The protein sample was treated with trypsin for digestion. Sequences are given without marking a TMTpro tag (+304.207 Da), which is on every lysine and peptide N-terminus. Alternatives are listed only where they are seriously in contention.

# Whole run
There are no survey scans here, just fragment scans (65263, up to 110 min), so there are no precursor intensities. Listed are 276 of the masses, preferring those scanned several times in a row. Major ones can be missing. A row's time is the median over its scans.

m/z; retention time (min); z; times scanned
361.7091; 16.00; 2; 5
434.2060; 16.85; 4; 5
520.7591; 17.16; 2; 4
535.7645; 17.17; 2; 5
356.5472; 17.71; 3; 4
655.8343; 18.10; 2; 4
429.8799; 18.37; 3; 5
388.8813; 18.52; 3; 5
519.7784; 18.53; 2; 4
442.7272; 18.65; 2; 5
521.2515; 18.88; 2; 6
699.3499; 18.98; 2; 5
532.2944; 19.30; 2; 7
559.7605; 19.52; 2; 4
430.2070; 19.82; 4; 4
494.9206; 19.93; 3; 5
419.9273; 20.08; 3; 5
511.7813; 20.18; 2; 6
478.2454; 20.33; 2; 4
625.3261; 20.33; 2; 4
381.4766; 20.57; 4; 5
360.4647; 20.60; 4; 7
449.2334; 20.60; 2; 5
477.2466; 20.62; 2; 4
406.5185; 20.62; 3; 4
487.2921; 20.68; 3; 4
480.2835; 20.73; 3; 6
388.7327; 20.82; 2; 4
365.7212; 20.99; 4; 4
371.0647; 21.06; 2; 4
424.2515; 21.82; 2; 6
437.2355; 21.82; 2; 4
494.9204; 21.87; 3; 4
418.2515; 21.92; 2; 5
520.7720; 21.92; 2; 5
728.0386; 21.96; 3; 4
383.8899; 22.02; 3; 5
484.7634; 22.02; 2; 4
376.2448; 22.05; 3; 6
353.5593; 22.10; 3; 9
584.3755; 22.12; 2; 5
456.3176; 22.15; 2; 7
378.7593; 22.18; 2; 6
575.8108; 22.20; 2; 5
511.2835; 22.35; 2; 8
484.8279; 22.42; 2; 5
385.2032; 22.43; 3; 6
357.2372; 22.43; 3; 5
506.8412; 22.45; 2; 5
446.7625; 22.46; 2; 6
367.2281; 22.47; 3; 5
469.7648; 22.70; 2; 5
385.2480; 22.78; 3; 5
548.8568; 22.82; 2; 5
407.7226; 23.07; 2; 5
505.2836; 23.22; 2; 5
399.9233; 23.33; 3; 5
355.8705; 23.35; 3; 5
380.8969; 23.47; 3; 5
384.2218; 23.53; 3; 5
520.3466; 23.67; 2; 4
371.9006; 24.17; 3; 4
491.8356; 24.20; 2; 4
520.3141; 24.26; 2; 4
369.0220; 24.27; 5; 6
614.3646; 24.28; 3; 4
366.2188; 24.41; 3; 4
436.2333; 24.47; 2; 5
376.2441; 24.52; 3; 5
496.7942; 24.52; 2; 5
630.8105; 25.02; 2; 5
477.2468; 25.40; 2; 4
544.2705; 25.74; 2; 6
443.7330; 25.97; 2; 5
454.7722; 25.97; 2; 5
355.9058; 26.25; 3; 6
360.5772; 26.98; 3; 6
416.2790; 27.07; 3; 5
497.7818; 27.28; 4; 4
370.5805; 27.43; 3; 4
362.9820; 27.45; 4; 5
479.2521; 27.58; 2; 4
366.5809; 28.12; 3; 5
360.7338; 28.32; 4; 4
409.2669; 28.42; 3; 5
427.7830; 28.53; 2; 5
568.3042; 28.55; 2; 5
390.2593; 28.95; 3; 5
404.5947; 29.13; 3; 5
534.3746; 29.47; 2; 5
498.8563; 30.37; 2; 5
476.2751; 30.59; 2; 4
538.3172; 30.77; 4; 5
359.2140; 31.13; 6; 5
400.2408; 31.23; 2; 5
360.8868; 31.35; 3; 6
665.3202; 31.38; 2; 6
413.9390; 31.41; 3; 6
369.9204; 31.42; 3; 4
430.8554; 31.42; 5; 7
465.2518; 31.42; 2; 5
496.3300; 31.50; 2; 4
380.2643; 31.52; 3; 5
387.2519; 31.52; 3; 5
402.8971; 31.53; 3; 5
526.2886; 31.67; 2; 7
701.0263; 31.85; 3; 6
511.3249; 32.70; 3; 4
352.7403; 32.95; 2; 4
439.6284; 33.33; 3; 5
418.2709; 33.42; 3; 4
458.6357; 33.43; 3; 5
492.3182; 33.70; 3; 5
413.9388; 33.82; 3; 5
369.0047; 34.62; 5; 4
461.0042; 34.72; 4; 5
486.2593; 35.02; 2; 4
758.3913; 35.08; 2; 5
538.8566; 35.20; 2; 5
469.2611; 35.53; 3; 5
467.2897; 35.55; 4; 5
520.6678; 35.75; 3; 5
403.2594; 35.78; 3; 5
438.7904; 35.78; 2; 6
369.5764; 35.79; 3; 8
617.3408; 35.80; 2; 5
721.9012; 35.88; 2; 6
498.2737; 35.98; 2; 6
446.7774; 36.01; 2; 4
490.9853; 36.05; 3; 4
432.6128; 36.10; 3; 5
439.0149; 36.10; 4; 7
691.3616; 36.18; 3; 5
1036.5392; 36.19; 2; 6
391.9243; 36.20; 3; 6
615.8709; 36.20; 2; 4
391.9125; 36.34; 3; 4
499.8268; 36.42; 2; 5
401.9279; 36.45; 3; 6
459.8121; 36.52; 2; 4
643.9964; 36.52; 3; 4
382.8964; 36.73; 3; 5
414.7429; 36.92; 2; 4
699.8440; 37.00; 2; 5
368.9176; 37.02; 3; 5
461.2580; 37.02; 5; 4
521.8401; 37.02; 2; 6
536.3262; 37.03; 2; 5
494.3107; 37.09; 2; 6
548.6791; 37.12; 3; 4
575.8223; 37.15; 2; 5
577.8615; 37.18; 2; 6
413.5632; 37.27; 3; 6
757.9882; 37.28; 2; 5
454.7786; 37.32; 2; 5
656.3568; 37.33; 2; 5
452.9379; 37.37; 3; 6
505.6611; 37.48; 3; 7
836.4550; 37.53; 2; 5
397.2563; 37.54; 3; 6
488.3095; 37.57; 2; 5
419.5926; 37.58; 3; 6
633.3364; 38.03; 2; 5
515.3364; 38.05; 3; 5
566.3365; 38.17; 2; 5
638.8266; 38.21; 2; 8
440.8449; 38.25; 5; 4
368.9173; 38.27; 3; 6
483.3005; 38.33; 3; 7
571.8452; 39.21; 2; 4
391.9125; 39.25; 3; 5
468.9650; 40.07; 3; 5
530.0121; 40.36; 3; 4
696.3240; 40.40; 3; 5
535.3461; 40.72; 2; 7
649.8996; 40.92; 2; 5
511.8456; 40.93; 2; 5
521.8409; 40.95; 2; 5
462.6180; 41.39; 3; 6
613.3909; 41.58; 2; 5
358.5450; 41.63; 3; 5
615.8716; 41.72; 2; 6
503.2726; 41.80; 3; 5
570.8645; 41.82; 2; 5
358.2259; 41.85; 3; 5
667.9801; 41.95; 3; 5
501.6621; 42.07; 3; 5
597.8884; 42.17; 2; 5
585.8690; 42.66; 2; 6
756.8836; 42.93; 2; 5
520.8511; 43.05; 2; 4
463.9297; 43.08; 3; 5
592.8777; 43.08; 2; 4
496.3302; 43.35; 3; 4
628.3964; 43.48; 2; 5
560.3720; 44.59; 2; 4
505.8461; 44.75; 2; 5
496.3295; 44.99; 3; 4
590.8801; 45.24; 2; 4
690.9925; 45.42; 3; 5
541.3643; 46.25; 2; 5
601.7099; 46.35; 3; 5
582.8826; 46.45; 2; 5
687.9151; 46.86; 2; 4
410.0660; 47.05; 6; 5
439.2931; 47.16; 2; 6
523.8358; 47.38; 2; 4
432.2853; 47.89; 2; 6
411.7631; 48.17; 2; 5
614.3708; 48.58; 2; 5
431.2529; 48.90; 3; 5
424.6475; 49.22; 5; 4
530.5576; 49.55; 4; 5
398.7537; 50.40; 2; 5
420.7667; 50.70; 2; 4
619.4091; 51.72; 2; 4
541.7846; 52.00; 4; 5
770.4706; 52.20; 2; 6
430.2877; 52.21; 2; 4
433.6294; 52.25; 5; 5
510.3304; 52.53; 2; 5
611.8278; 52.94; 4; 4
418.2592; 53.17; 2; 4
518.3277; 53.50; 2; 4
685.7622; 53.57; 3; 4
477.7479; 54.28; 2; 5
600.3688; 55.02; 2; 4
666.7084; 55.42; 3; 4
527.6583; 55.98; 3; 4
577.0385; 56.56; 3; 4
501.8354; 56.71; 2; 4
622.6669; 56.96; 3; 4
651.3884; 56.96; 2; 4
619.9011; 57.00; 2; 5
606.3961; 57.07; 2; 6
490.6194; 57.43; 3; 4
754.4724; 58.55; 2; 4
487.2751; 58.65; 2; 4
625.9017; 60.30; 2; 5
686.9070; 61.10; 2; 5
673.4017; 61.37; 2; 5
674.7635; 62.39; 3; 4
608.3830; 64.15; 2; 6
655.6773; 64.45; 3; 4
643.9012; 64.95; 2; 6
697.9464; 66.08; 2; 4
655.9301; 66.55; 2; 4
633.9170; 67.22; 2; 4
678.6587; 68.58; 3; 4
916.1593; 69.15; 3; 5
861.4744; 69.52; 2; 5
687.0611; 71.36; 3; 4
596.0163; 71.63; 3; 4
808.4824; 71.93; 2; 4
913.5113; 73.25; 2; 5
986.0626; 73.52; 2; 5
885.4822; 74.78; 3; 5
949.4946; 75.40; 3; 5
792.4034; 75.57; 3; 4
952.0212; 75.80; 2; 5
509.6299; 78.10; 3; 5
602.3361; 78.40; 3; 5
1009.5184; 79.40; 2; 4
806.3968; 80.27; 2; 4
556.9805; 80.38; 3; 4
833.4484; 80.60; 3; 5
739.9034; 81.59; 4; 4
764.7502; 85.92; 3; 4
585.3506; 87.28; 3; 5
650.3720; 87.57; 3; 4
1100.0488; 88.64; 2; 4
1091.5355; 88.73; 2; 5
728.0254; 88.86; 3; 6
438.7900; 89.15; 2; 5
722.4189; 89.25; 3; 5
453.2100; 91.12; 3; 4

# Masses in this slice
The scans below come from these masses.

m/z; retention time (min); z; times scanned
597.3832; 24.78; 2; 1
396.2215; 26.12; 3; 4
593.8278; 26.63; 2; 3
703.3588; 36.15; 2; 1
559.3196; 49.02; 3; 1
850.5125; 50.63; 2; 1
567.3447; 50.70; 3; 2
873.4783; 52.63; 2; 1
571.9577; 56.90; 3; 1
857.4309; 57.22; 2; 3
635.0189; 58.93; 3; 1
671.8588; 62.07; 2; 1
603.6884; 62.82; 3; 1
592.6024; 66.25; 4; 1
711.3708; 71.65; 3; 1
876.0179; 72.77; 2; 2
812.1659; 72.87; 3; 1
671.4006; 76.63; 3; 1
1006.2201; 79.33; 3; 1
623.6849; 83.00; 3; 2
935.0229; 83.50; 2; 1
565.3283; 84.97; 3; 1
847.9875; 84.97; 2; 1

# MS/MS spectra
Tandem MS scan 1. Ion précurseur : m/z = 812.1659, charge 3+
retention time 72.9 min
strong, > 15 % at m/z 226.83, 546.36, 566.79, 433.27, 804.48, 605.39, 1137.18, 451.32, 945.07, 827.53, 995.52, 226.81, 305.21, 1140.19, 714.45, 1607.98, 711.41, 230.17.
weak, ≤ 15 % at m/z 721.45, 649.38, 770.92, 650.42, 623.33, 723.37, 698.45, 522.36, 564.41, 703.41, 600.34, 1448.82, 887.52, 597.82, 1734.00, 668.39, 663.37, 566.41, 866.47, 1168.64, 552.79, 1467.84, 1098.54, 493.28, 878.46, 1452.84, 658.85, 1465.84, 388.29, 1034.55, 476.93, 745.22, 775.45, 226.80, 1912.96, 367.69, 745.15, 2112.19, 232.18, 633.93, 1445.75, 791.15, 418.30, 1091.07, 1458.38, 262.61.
Top hit: QLPALPDELKAQAK
Estimated probability: 99%
Ion assignments:
whole tag: 305.21
b1: 433.27
y1: 451.32
y2: 522.36
b2: 546.36
y6^2: 633.93
y3: 650.42
y7^2: 698.45
b4: 714.45
y4: 721.45
y9^2: 804.48
b5: 827.53
internal-PDELK: 887.52
y12^2: 945.07
b8: 1168.64
y9: 1607.98

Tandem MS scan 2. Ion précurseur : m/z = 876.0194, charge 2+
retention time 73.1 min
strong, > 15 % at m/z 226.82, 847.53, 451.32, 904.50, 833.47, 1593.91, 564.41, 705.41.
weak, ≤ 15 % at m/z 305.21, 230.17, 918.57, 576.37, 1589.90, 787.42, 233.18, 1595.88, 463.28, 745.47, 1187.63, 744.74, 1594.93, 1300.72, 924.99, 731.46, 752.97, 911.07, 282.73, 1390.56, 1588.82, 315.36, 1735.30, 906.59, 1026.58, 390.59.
Top hit: GTLEQAPWIK
Estimated probability: 99%
Ion assignments:
whole tag: 305.21
y1: 451.32
b2: 463.28
y2: 564.41
b3: 576.37
b4: 705.41
b5: 833.47
y4: 847.53
b6: 904.50
y5: 918.57
b8: 1187.63
b9: 1300.72

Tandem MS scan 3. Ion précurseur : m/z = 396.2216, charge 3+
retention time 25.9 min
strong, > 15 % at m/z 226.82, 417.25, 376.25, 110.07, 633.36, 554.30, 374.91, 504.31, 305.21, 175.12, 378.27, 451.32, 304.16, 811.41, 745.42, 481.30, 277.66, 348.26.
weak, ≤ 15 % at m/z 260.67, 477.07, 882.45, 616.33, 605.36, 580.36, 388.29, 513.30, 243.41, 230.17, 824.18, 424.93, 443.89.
Top hit: AQEHLER
Estimated probability: 99%
Ion assignments:
H immonium: 110.07
y1: 175.12
y4^2: 277.66
y2: 304.16
whole tag: 305.21
a1: 348.26
b1: 376.25
y3: 417.25
b2: 504.31
y4: 554.30
a3: 605.36
b3-NH3: 616.33
b3: 633.36
y6: 811.41

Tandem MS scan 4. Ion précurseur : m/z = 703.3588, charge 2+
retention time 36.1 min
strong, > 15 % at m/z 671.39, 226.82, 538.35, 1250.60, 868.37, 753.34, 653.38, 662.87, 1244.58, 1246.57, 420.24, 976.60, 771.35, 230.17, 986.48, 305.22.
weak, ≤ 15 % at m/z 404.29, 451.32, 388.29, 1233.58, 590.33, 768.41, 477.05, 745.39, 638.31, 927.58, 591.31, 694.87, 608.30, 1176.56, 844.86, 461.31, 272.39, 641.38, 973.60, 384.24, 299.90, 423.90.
Top hit: DSMDN[Deamidated]SK
Estimated probability: 99%
Ion assignments:
whole tag: 305.22
b1: 420.24
y1: 451.32
y2: 538.35
b3: 638.31
y3: 653.38
b4: 753.34
y4: 768.41
b5: 868.37
y6: 986.48

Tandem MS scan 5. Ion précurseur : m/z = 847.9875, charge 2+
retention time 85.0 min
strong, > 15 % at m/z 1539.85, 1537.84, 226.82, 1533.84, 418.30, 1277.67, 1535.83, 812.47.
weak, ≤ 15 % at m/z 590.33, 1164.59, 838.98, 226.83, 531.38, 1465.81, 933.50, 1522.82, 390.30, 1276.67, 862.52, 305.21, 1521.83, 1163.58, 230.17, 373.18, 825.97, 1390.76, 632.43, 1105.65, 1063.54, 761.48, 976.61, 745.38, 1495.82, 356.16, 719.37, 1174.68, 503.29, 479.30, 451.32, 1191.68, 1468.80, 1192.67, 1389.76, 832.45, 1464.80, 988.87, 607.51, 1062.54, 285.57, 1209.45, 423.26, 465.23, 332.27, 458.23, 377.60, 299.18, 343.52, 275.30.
Top hit: LLTETIESLNTR with an M+1 precursor
Estimated probability: 99%
Ion assignments:
whole tag: 305.21
y3-NH3: 373.18
a1: 390.30
b1: 418.30
y4: 503.29
b2: 531.38
y5: 590.33
b3: 632.43
y6: 719.37
b4: 761.48
y7: 832.45
p-NH3^2: 838.98
b5: 862.52
y8: 933.50
y9: 1062.54
y9 isotope: 1063.54
y10: 1163.58
y10 isotope: 1164.59
b8: 1191.68
y11: 1276.67
y11 isotope: 1277.67

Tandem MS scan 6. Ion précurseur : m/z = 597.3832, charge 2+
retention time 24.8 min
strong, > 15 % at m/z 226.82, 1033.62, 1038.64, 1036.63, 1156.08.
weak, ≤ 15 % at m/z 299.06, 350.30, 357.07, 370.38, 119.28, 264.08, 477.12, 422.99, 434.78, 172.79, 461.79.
Top hit: not identified

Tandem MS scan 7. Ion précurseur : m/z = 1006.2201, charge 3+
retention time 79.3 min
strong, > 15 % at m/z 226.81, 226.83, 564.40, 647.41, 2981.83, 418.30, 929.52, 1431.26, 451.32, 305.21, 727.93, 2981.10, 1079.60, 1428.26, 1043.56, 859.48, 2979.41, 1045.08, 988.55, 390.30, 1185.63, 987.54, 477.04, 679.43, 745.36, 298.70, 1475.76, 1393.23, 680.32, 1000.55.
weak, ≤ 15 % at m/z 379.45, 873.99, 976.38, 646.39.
Top hit: ITQPDKYSGFLN[Deamidated]NYSDLK
Estimated probability: 85%
Ion assignments:
whole tag: 305.21
a1: 390.30
b1: 418.30
y1: 451.32
y2: 564.40
b6^2: 646.39
b3: 647.41
y3: 679.43
b7^2: 727.93
b5: 859.48
y5: 929.52
b12^2: 987.54
p-NH3^3: 1000.55
y6: 1043.56
y13^2: 1079.60
y15^2: 1185.63
y10: 1475.76

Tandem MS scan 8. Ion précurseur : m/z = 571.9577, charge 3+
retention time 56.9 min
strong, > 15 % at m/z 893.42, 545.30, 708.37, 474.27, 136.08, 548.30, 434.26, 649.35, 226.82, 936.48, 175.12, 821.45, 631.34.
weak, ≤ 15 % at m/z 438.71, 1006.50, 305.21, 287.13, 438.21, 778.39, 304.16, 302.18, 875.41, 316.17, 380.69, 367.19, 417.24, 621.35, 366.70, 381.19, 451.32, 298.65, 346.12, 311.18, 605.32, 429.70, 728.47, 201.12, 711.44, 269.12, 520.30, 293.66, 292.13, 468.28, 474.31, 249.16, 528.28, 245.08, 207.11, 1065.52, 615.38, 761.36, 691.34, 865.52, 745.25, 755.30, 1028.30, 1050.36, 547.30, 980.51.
Top hit: ENTEDLYAGIER
Estimated probability: 99%
Ion assignments:
Y immonium: 136.08
y1: 175.12
internal-ED: 245.08
y2-NH3: 287.13
internal-YAG: 292.13
y2: 304.16
whole tag: 305.21
internal-TED: 346.12
y3: 417.24
b1: 434.26
y4: 474.27
a2: 520.30
y5-NH3: 528.28
y5: 545.30
b2: 548.30
a3: 621.35
b3-H2O: 631.34
b3: 649.35
y6-NH3: 691.34
y6: 708.37
b4-NH3: 761.36
b4: 778.39
y7: 821.45
b5-H2O: 875.41
b5: 893.42
y8: 936.48
b6: 1006.50
y9: 1065.52

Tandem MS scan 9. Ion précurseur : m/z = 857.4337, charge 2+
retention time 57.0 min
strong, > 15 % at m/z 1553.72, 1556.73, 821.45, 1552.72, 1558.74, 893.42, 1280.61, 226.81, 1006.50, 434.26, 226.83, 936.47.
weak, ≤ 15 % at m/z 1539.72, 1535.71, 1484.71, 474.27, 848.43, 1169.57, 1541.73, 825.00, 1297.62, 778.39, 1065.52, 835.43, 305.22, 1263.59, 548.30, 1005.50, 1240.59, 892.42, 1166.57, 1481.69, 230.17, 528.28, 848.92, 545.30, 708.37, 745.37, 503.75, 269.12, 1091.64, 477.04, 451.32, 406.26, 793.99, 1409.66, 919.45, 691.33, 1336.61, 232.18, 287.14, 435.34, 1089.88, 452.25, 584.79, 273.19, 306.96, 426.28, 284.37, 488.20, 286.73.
The same neutral mass as scan 8, at another charge and at about the same time. Shared peaks include scan 8's b5, b6, y4, y5, y6, y7, y8 and y9.
Top hit: ENTEDLYAGIER
Estimated probability: 99%
Ion assignments:
y2-NH3: 287.14
whole tag: 305.22
a1: 406.26
b1: 434.26
y4: 474.27
y5-NH3: 528.28
y5: 545.30
b2: 548.30
y6-NH3: 691.33
y6: 708.37
b4: 778.39
y7: 821.45
p-H2O^2: 848.43
p-NH3^2: 848.92
b5: 893.42
y8-NH3: 919.45
y8: 936.47
b6: 1006.50
y9: 1065.52
y10: 1166.57
b7: 1169.57
y11-NH3: 1263.59
y11: 1280.61
b9: 1297.62

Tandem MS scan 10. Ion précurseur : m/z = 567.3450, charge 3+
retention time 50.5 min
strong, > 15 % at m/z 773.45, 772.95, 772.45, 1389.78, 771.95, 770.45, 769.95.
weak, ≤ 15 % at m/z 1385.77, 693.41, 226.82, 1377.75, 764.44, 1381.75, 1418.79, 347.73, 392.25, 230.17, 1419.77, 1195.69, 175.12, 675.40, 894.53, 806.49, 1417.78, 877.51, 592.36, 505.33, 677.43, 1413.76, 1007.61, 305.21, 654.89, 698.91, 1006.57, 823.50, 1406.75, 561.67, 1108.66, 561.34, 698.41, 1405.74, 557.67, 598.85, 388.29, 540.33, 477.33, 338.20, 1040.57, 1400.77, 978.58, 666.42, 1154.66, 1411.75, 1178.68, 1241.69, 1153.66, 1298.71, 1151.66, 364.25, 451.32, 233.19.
Top hit: SISTIAESKR
Estimated probability: 99%
Ion assignments:
y1: 175.12
whole tag: 305.21
y3^2: 347.73
a1: 364.25
b1: 392.25
a2: 477.33
b2: 505.33
p-H2O^3: 561.34
p-NH3^3: 561.67
b3: 592.36
y9^2: 654.89
b4-H2O: 675.40
y3-NH3: 677.43
b4: 693.41
b5: 806.49
y4: 823.50
b6: 877.51
y5: 894.53
a7: 978.58
b7: 1006.57
y6: 1007.61
y7: 1108.66
y8-NH3: 1178.68
y8: 1195.69

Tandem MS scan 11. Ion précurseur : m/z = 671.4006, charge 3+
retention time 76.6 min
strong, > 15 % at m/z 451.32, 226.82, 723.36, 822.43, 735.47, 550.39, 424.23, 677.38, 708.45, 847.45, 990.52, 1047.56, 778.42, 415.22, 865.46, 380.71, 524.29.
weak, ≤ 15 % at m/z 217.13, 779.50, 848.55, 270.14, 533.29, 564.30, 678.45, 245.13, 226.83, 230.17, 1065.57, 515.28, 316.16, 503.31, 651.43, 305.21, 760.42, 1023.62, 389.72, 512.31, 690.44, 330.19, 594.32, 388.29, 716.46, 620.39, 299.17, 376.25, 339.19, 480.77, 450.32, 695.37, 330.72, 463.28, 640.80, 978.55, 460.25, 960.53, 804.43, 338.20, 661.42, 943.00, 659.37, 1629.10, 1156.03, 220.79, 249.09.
Top hit: DGSLTSISVIGQVK
Estimated probability: 99%
Ion assignments:
internal-IGQ: 299.17
whole tag: 305.21
y1: 451.32
y2: 550.39
b3: 564.30
b4-H2O: 659.37
y3-NH3: 661.42
b4: 677.38
y3: 678.45
y4: 735.47
b5-H2O: 760.42
b5: 778.42
b6-H2O: 847.45
y5: 848.55
b6: 865.46
b7-H2O: 960.53
b7: 978.55
b8-H2O: 1047.56
b8: 1065.57
Probably mixed in: ASMEVPAPFAGTVK/3 at m/z 671.72, with b2 463.28, b3 594.32, y3 651.43, y4 708.45, b4 723.36, b5 822.43, b7 990.52, y7 1023.62

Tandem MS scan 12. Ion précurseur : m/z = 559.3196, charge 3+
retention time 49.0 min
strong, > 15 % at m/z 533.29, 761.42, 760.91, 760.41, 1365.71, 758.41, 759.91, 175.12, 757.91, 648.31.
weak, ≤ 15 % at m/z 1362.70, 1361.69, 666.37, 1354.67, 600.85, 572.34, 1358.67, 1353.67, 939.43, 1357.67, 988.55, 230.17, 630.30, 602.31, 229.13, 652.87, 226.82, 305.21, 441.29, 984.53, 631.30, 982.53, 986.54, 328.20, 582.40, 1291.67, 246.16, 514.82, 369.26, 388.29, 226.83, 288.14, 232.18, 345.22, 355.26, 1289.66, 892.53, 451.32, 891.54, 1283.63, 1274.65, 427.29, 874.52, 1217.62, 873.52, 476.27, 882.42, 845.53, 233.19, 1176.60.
Top hit: KGSFN[Deamidated]GMVAR
Estimated probability: 99%
Ion assignments:
y1: 175.12
y2-NH3: 229.13
y2: 246.16
internal-GMV: 288.14
whole tag: 305.21
y3-NH3: 328.20
y3: 345.22
b1^2: 369.26
b3^2: 441.29
y4: 476.27
b4^2: 514.82
y5: 533.29
b5^2: 572.34
b6^2: 600.85
y6: 648.31
b7^2: 666.37
y8: 882.42
y9: 939.43

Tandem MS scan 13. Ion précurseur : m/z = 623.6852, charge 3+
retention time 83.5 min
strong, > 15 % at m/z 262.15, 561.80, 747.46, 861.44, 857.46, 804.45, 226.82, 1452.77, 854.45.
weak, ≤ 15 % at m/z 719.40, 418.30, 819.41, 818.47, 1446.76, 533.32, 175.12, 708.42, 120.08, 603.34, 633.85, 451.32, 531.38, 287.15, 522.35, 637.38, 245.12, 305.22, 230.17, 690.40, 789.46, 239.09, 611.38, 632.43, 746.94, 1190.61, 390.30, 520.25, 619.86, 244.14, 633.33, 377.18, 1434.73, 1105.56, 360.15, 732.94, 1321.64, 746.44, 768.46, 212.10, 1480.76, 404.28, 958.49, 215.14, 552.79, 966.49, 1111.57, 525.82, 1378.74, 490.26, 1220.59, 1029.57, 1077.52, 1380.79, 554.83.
Top hit: LLTDFRSELLDSR
Estimated probability: 99%
Ion assignments:
F immonium: 120.08
y1: 175.12
internal-LT: 215.14
y2-H2O: 244.14
y2-NH3: 245.12
y2: 262.15
whole tag: 305.22
y3-NH3: 360.15
y3: 377.18
a1: 390.30
b1: 418.30
y4: 490.26
internal-TDFR: 520.25
b6^2: 525.82
b2: 531.38
y9-H2O^2: 552.79
y9^2: 561.80
y5: 603.34
b3: 632.43
b8^2: 633.85
b9^2: 690.40
b10^2: 746.94
b4: 747.46
b11^2: 804.45
y8-NH3: 958.49
y9-NH3: 1105.56
y10-NH3: 1220.59
y11-NH3: 1321.64
y12-NH3: 1434.73

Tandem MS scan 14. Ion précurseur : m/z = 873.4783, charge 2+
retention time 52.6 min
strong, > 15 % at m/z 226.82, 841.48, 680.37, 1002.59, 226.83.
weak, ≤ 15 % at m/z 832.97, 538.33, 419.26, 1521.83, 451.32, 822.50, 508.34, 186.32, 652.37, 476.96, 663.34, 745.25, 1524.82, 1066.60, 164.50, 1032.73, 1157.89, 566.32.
Top hit: NFNPM[Oxidation]AATAGK
Estimated probability: 99%
Ion assignments:
b1: 419.26
y1: 451.32
y2: 508.34
a2: 538.33
b2: 566.32
a3: 652.37
b3-NH3: 663.34
b3: 680.37
y6: 822.50
p-CH4SO^2: 841.48
y8-CH4SO: 1002.59
y8: 1066.60

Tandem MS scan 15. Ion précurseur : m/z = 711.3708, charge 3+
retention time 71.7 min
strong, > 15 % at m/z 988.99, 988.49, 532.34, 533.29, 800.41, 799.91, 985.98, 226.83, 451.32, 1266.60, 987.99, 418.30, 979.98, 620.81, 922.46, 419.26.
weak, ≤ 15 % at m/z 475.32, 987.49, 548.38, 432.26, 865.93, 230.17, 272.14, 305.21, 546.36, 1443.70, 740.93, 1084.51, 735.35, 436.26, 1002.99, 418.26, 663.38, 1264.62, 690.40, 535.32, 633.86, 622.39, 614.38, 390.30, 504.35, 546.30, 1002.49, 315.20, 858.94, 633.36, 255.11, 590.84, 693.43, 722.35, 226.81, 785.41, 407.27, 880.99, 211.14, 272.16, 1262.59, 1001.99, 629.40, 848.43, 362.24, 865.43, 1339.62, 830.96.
Top hit: MVQLDRYSVSDMINR with an M+1 precursor
Estimated probability: 99%
Ion assignments:
y2-NH3: 272.14
whole tag: 305.21
b1: 436.26
y4: 533.29
b2: 535.32
y10^2: 620.81
b3: 663.38
y6: 735.35
b11^2: 799.91
b11^2 isotope: 800.41
y14^2: 848.43
b12^2: 865.43
b12^2 isotope: 865.93
y9: 1084.51

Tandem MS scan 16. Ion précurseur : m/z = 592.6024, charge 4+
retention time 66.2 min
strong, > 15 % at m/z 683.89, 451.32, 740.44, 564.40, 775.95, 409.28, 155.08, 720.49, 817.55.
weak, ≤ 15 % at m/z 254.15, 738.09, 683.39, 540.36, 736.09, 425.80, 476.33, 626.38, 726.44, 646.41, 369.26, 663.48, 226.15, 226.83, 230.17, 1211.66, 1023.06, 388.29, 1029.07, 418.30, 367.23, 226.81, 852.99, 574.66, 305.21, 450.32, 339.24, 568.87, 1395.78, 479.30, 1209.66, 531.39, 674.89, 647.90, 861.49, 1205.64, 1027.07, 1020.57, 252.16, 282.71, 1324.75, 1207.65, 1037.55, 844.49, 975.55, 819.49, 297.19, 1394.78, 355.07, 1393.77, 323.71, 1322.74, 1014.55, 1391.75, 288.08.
Top hit: LLDQSTKEIVETARR
Estimated probability: 90%
Ion assignments:
y4^2: 252.16
whole tag: 305.21
b1: 418.30
b2: 531.39
y12^3: 574.66
b3: 646.41
y7: 844.49
y12-NH3^2: 852.99
b5: 861.49
y14^2: 975.55

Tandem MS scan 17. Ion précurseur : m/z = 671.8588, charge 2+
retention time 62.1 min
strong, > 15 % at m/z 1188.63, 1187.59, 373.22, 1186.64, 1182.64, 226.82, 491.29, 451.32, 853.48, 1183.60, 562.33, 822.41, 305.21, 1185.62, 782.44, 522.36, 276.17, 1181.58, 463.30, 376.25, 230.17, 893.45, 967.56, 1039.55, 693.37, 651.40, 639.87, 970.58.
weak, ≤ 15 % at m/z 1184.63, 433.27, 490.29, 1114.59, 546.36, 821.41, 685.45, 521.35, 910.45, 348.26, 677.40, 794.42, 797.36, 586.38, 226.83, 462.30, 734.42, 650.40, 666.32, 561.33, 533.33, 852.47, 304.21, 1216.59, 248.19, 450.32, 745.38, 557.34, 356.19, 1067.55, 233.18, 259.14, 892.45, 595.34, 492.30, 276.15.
Top hit: QLMGFGETR
Estimated probability: 90%
Ion assignments:
y2-NH3: 259.14
y2: 276.17
whole tag: 305.21
b1: 433.27
b2: 546.36
y6: 666.32
b3: 677.40
b4: 734.42
y7: 797.36
y8: 910.45
a7: 1039.55
b7: 1067.55

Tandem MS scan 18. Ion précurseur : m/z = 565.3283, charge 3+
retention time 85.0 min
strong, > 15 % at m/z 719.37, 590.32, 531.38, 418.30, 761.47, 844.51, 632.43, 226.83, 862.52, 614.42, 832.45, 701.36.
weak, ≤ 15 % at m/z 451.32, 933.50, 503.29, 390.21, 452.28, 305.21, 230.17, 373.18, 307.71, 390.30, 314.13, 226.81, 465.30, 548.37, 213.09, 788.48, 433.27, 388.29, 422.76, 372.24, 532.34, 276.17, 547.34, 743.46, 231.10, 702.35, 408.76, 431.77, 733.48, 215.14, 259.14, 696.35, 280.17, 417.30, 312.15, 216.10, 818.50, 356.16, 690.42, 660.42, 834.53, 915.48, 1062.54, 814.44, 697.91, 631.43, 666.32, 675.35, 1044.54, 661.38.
Top hit: LLTETIESLNTR
Estimated probability: 99%
Ion assignments:
internal-TE-H2O: 213.09
internal-LT: 215.14
internal-NT: 216.10
internal-TE: 231.10
y2-NH3: 259.14
y2: 276.17
whole tag: 305.21
y3-NH3: 373.18
y3: 390.21
a1: 390.30
b1: 418.30
y4: 503.29
b2: 531.38
y5: 590.32
b3-H2O: 614.42
b3: 632.43
y6-H2O: 701.36
y6: 719.37
a4: 733.48
b4-H2O: 743.46
b4: 761.47
y7-H2O: 814.44
y7: 832.45
a5: 834.53
b5-H2O: 844.51
b5: 862.52
y8-H2O: 915.48
y8: 933.50
y9-H2O: 1044.54
y9: 1062.54

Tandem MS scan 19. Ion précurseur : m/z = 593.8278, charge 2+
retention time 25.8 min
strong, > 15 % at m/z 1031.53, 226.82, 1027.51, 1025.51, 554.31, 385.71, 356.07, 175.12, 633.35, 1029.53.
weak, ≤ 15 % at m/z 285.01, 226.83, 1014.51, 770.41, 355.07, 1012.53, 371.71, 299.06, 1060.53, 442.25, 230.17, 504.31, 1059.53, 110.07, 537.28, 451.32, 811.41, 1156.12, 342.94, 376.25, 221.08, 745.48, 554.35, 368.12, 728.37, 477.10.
The same neutral mass as scan 3, at another charge and at about the same time. Shared peaks include scan 3's b1, b2, b3, y1, y4 and y6.
Top hit: AQEHLER
Estimated probability: 99%
Ion assignments:
H immonium: 110.07
y1: 175.12
b1: 376.25
b4^2: 385.71
b5^2: 442.25
b2: 504.31
y4-NH3: 537.28
y4: 554.31
b3: 633.35
b4: 770.41
y6: 811.41
b6: 1012.53

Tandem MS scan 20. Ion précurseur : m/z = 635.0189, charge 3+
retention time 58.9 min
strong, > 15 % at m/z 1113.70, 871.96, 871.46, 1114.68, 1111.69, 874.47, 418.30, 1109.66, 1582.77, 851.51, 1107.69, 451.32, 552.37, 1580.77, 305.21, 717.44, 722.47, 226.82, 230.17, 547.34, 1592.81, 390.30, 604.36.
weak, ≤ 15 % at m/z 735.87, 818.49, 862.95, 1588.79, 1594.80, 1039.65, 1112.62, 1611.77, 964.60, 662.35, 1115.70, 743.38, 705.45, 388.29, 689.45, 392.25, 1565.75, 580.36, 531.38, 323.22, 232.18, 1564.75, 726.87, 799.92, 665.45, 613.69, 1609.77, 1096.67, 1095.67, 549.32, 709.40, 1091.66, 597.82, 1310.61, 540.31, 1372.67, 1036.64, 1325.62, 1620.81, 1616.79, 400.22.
Top hit: ILSSMSRDEEK
Estimated probability: 90%
Ion assignments:
whole tag: 305.21
a1: 390.30
b1: 418.30
y1: 451.32
b2: 531.38
b7^2: 540.31
y2: 580.36
b8^2: 597.82
b9^2: 662.35
b4: 705.45
y3: 709.40
b10^2: 726.87
y10^2: 743.38
y9: 1372.67

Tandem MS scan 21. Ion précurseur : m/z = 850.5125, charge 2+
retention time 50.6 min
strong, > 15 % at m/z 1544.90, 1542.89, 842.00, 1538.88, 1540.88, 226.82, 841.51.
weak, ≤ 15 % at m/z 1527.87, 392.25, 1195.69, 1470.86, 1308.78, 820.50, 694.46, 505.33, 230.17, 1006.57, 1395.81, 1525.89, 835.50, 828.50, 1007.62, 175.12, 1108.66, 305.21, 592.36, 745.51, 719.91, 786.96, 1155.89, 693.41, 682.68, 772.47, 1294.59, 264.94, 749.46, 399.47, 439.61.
The same neutral mass as scan 10, in a different charge state and at about the same time. Recurring here: that scan's b2, b3, b4, b7, y1, y6, y7 and y8.
Top hit: SISTIAESKR
Estimated probability: 99%
Ion assignments:
y1: 175.12
whole tag: 305.21
b1: 392.25
b2: 505.33
b3: 592.36
b4: 693.41
y3: 694.46
p-H2O^2: 841.51
p-NH3^2: 842.00
b7: 1006.57
y6: 1007.62
y7: 1108.66
y8: 1195.69
y9: 1308.78
b9: 1525.89

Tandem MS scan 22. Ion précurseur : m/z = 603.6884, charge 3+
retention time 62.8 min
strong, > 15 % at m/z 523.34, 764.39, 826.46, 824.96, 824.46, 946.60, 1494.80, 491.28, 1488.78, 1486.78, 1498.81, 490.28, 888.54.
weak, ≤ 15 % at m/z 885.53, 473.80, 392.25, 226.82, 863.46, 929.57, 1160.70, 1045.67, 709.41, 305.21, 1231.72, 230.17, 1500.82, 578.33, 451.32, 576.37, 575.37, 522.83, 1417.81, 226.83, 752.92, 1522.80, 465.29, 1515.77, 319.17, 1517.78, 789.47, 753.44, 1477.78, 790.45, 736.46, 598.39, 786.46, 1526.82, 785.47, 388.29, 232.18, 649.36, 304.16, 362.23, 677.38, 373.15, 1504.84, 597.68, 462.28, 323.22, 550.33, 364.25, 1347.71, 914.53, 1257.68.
Top hit: SWADVPLKER
Estimated probability: 99%
Ion assignments:
y2: 304.16
whole tag: 305.21
a1: 364.25
internal-WAD: 373.15
b1: 392.25
y5-NH3^2: 465.29
y5^2: 473.80
y6^2: 523.34
a2: 550.33
b2: 578.33
p-H2O^3: 597.68
b3: 649.36
y9^2: 709.41
y3: 736.46
b4: 764.39
b5: 863.46
y5-NH3: 929.57
y5: 946.60
y6: 1045.67
y7: 1160.70
y8: 1231.72
y9: 1417.81

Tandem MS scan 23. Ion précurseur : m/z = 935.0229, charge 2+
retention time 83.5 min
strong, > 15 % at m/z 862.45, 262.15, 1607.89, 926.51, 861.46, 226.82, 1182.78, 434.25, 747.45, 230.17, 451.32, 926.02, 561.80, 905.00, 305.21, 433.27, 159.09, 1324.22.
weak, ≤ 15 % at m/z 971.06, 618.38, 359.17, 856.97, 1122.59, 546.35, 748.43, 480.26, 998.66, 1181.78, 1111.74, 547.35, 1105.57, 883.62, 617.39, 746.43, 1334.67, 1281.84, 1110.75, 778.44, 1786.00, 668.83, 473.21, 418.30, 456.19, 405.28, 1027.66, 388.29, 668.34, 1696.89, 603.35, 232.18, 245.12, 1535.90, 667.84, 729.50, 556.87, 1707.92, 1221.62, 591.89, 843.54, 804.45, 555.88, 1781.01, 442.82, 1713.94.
Same neutral mass as scan 13, at another charge and at about the same time. The peaks in common include scan 13's b1, b11^2, y2, y5 and y9^2.
Top hit: LLTDFRSELLDSR
Estimated probability: 90%
Ion assignments:
y2-NH3: 245.12
y2: 262.15
whole tag: 305.21
y3-H2O: 359.17
b1: 418.30
y9^2: 561.80
y5: 603.35
b11^2: 804.45
p-H2O^2: 926.02
p-NH3^2: 926.51
y9-NH3: 1105.57
y9: 1122.59
b11: 1607.89

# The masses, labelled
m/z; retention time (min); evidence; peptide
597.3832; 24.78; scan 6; no label
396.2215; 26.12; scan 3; AQEHLER
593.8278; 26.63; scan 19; AQEHLER
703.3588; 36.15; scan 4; DSMDN[Deamidated]SK
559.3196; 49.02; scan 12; KGSFN[Deamidated]GMVAR
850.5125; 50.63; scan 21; SISTIAESKR
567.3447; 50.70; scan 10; SISTIAESKR
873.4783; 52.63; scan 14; NFNPM[Oxidation]AATAGK
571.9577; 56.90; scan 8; ENTEDLYAGIER
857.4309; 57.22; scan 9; ENTEDLYAGIER
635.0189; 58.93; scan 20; ILSSMSRDEEK
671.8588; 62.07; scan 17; QLMGFGETR
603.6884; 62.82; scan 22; SWADVPLKER
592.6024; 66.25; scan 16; LLDQSTKEIVETARR
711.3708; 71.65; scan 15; MVQLDRYSVSDMINR with an M+1 precursor
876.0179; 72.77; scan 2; GTLEQAPWIK
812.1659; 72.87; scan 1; QLPALPDELKAQAK
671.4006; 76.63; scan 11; DGSLTSISVIGQVK
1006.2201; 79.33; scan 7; ITQPDKYSGFLN[Deamidated]NYSDLK
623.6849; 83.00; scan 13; LLTDFRSELLDSR
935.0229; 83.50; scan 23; LLTDFRSELLDSR
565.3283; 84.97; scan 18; LLTETIESLNTR
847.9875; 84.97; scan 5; LLTETIESLNTR with an M+1 precursor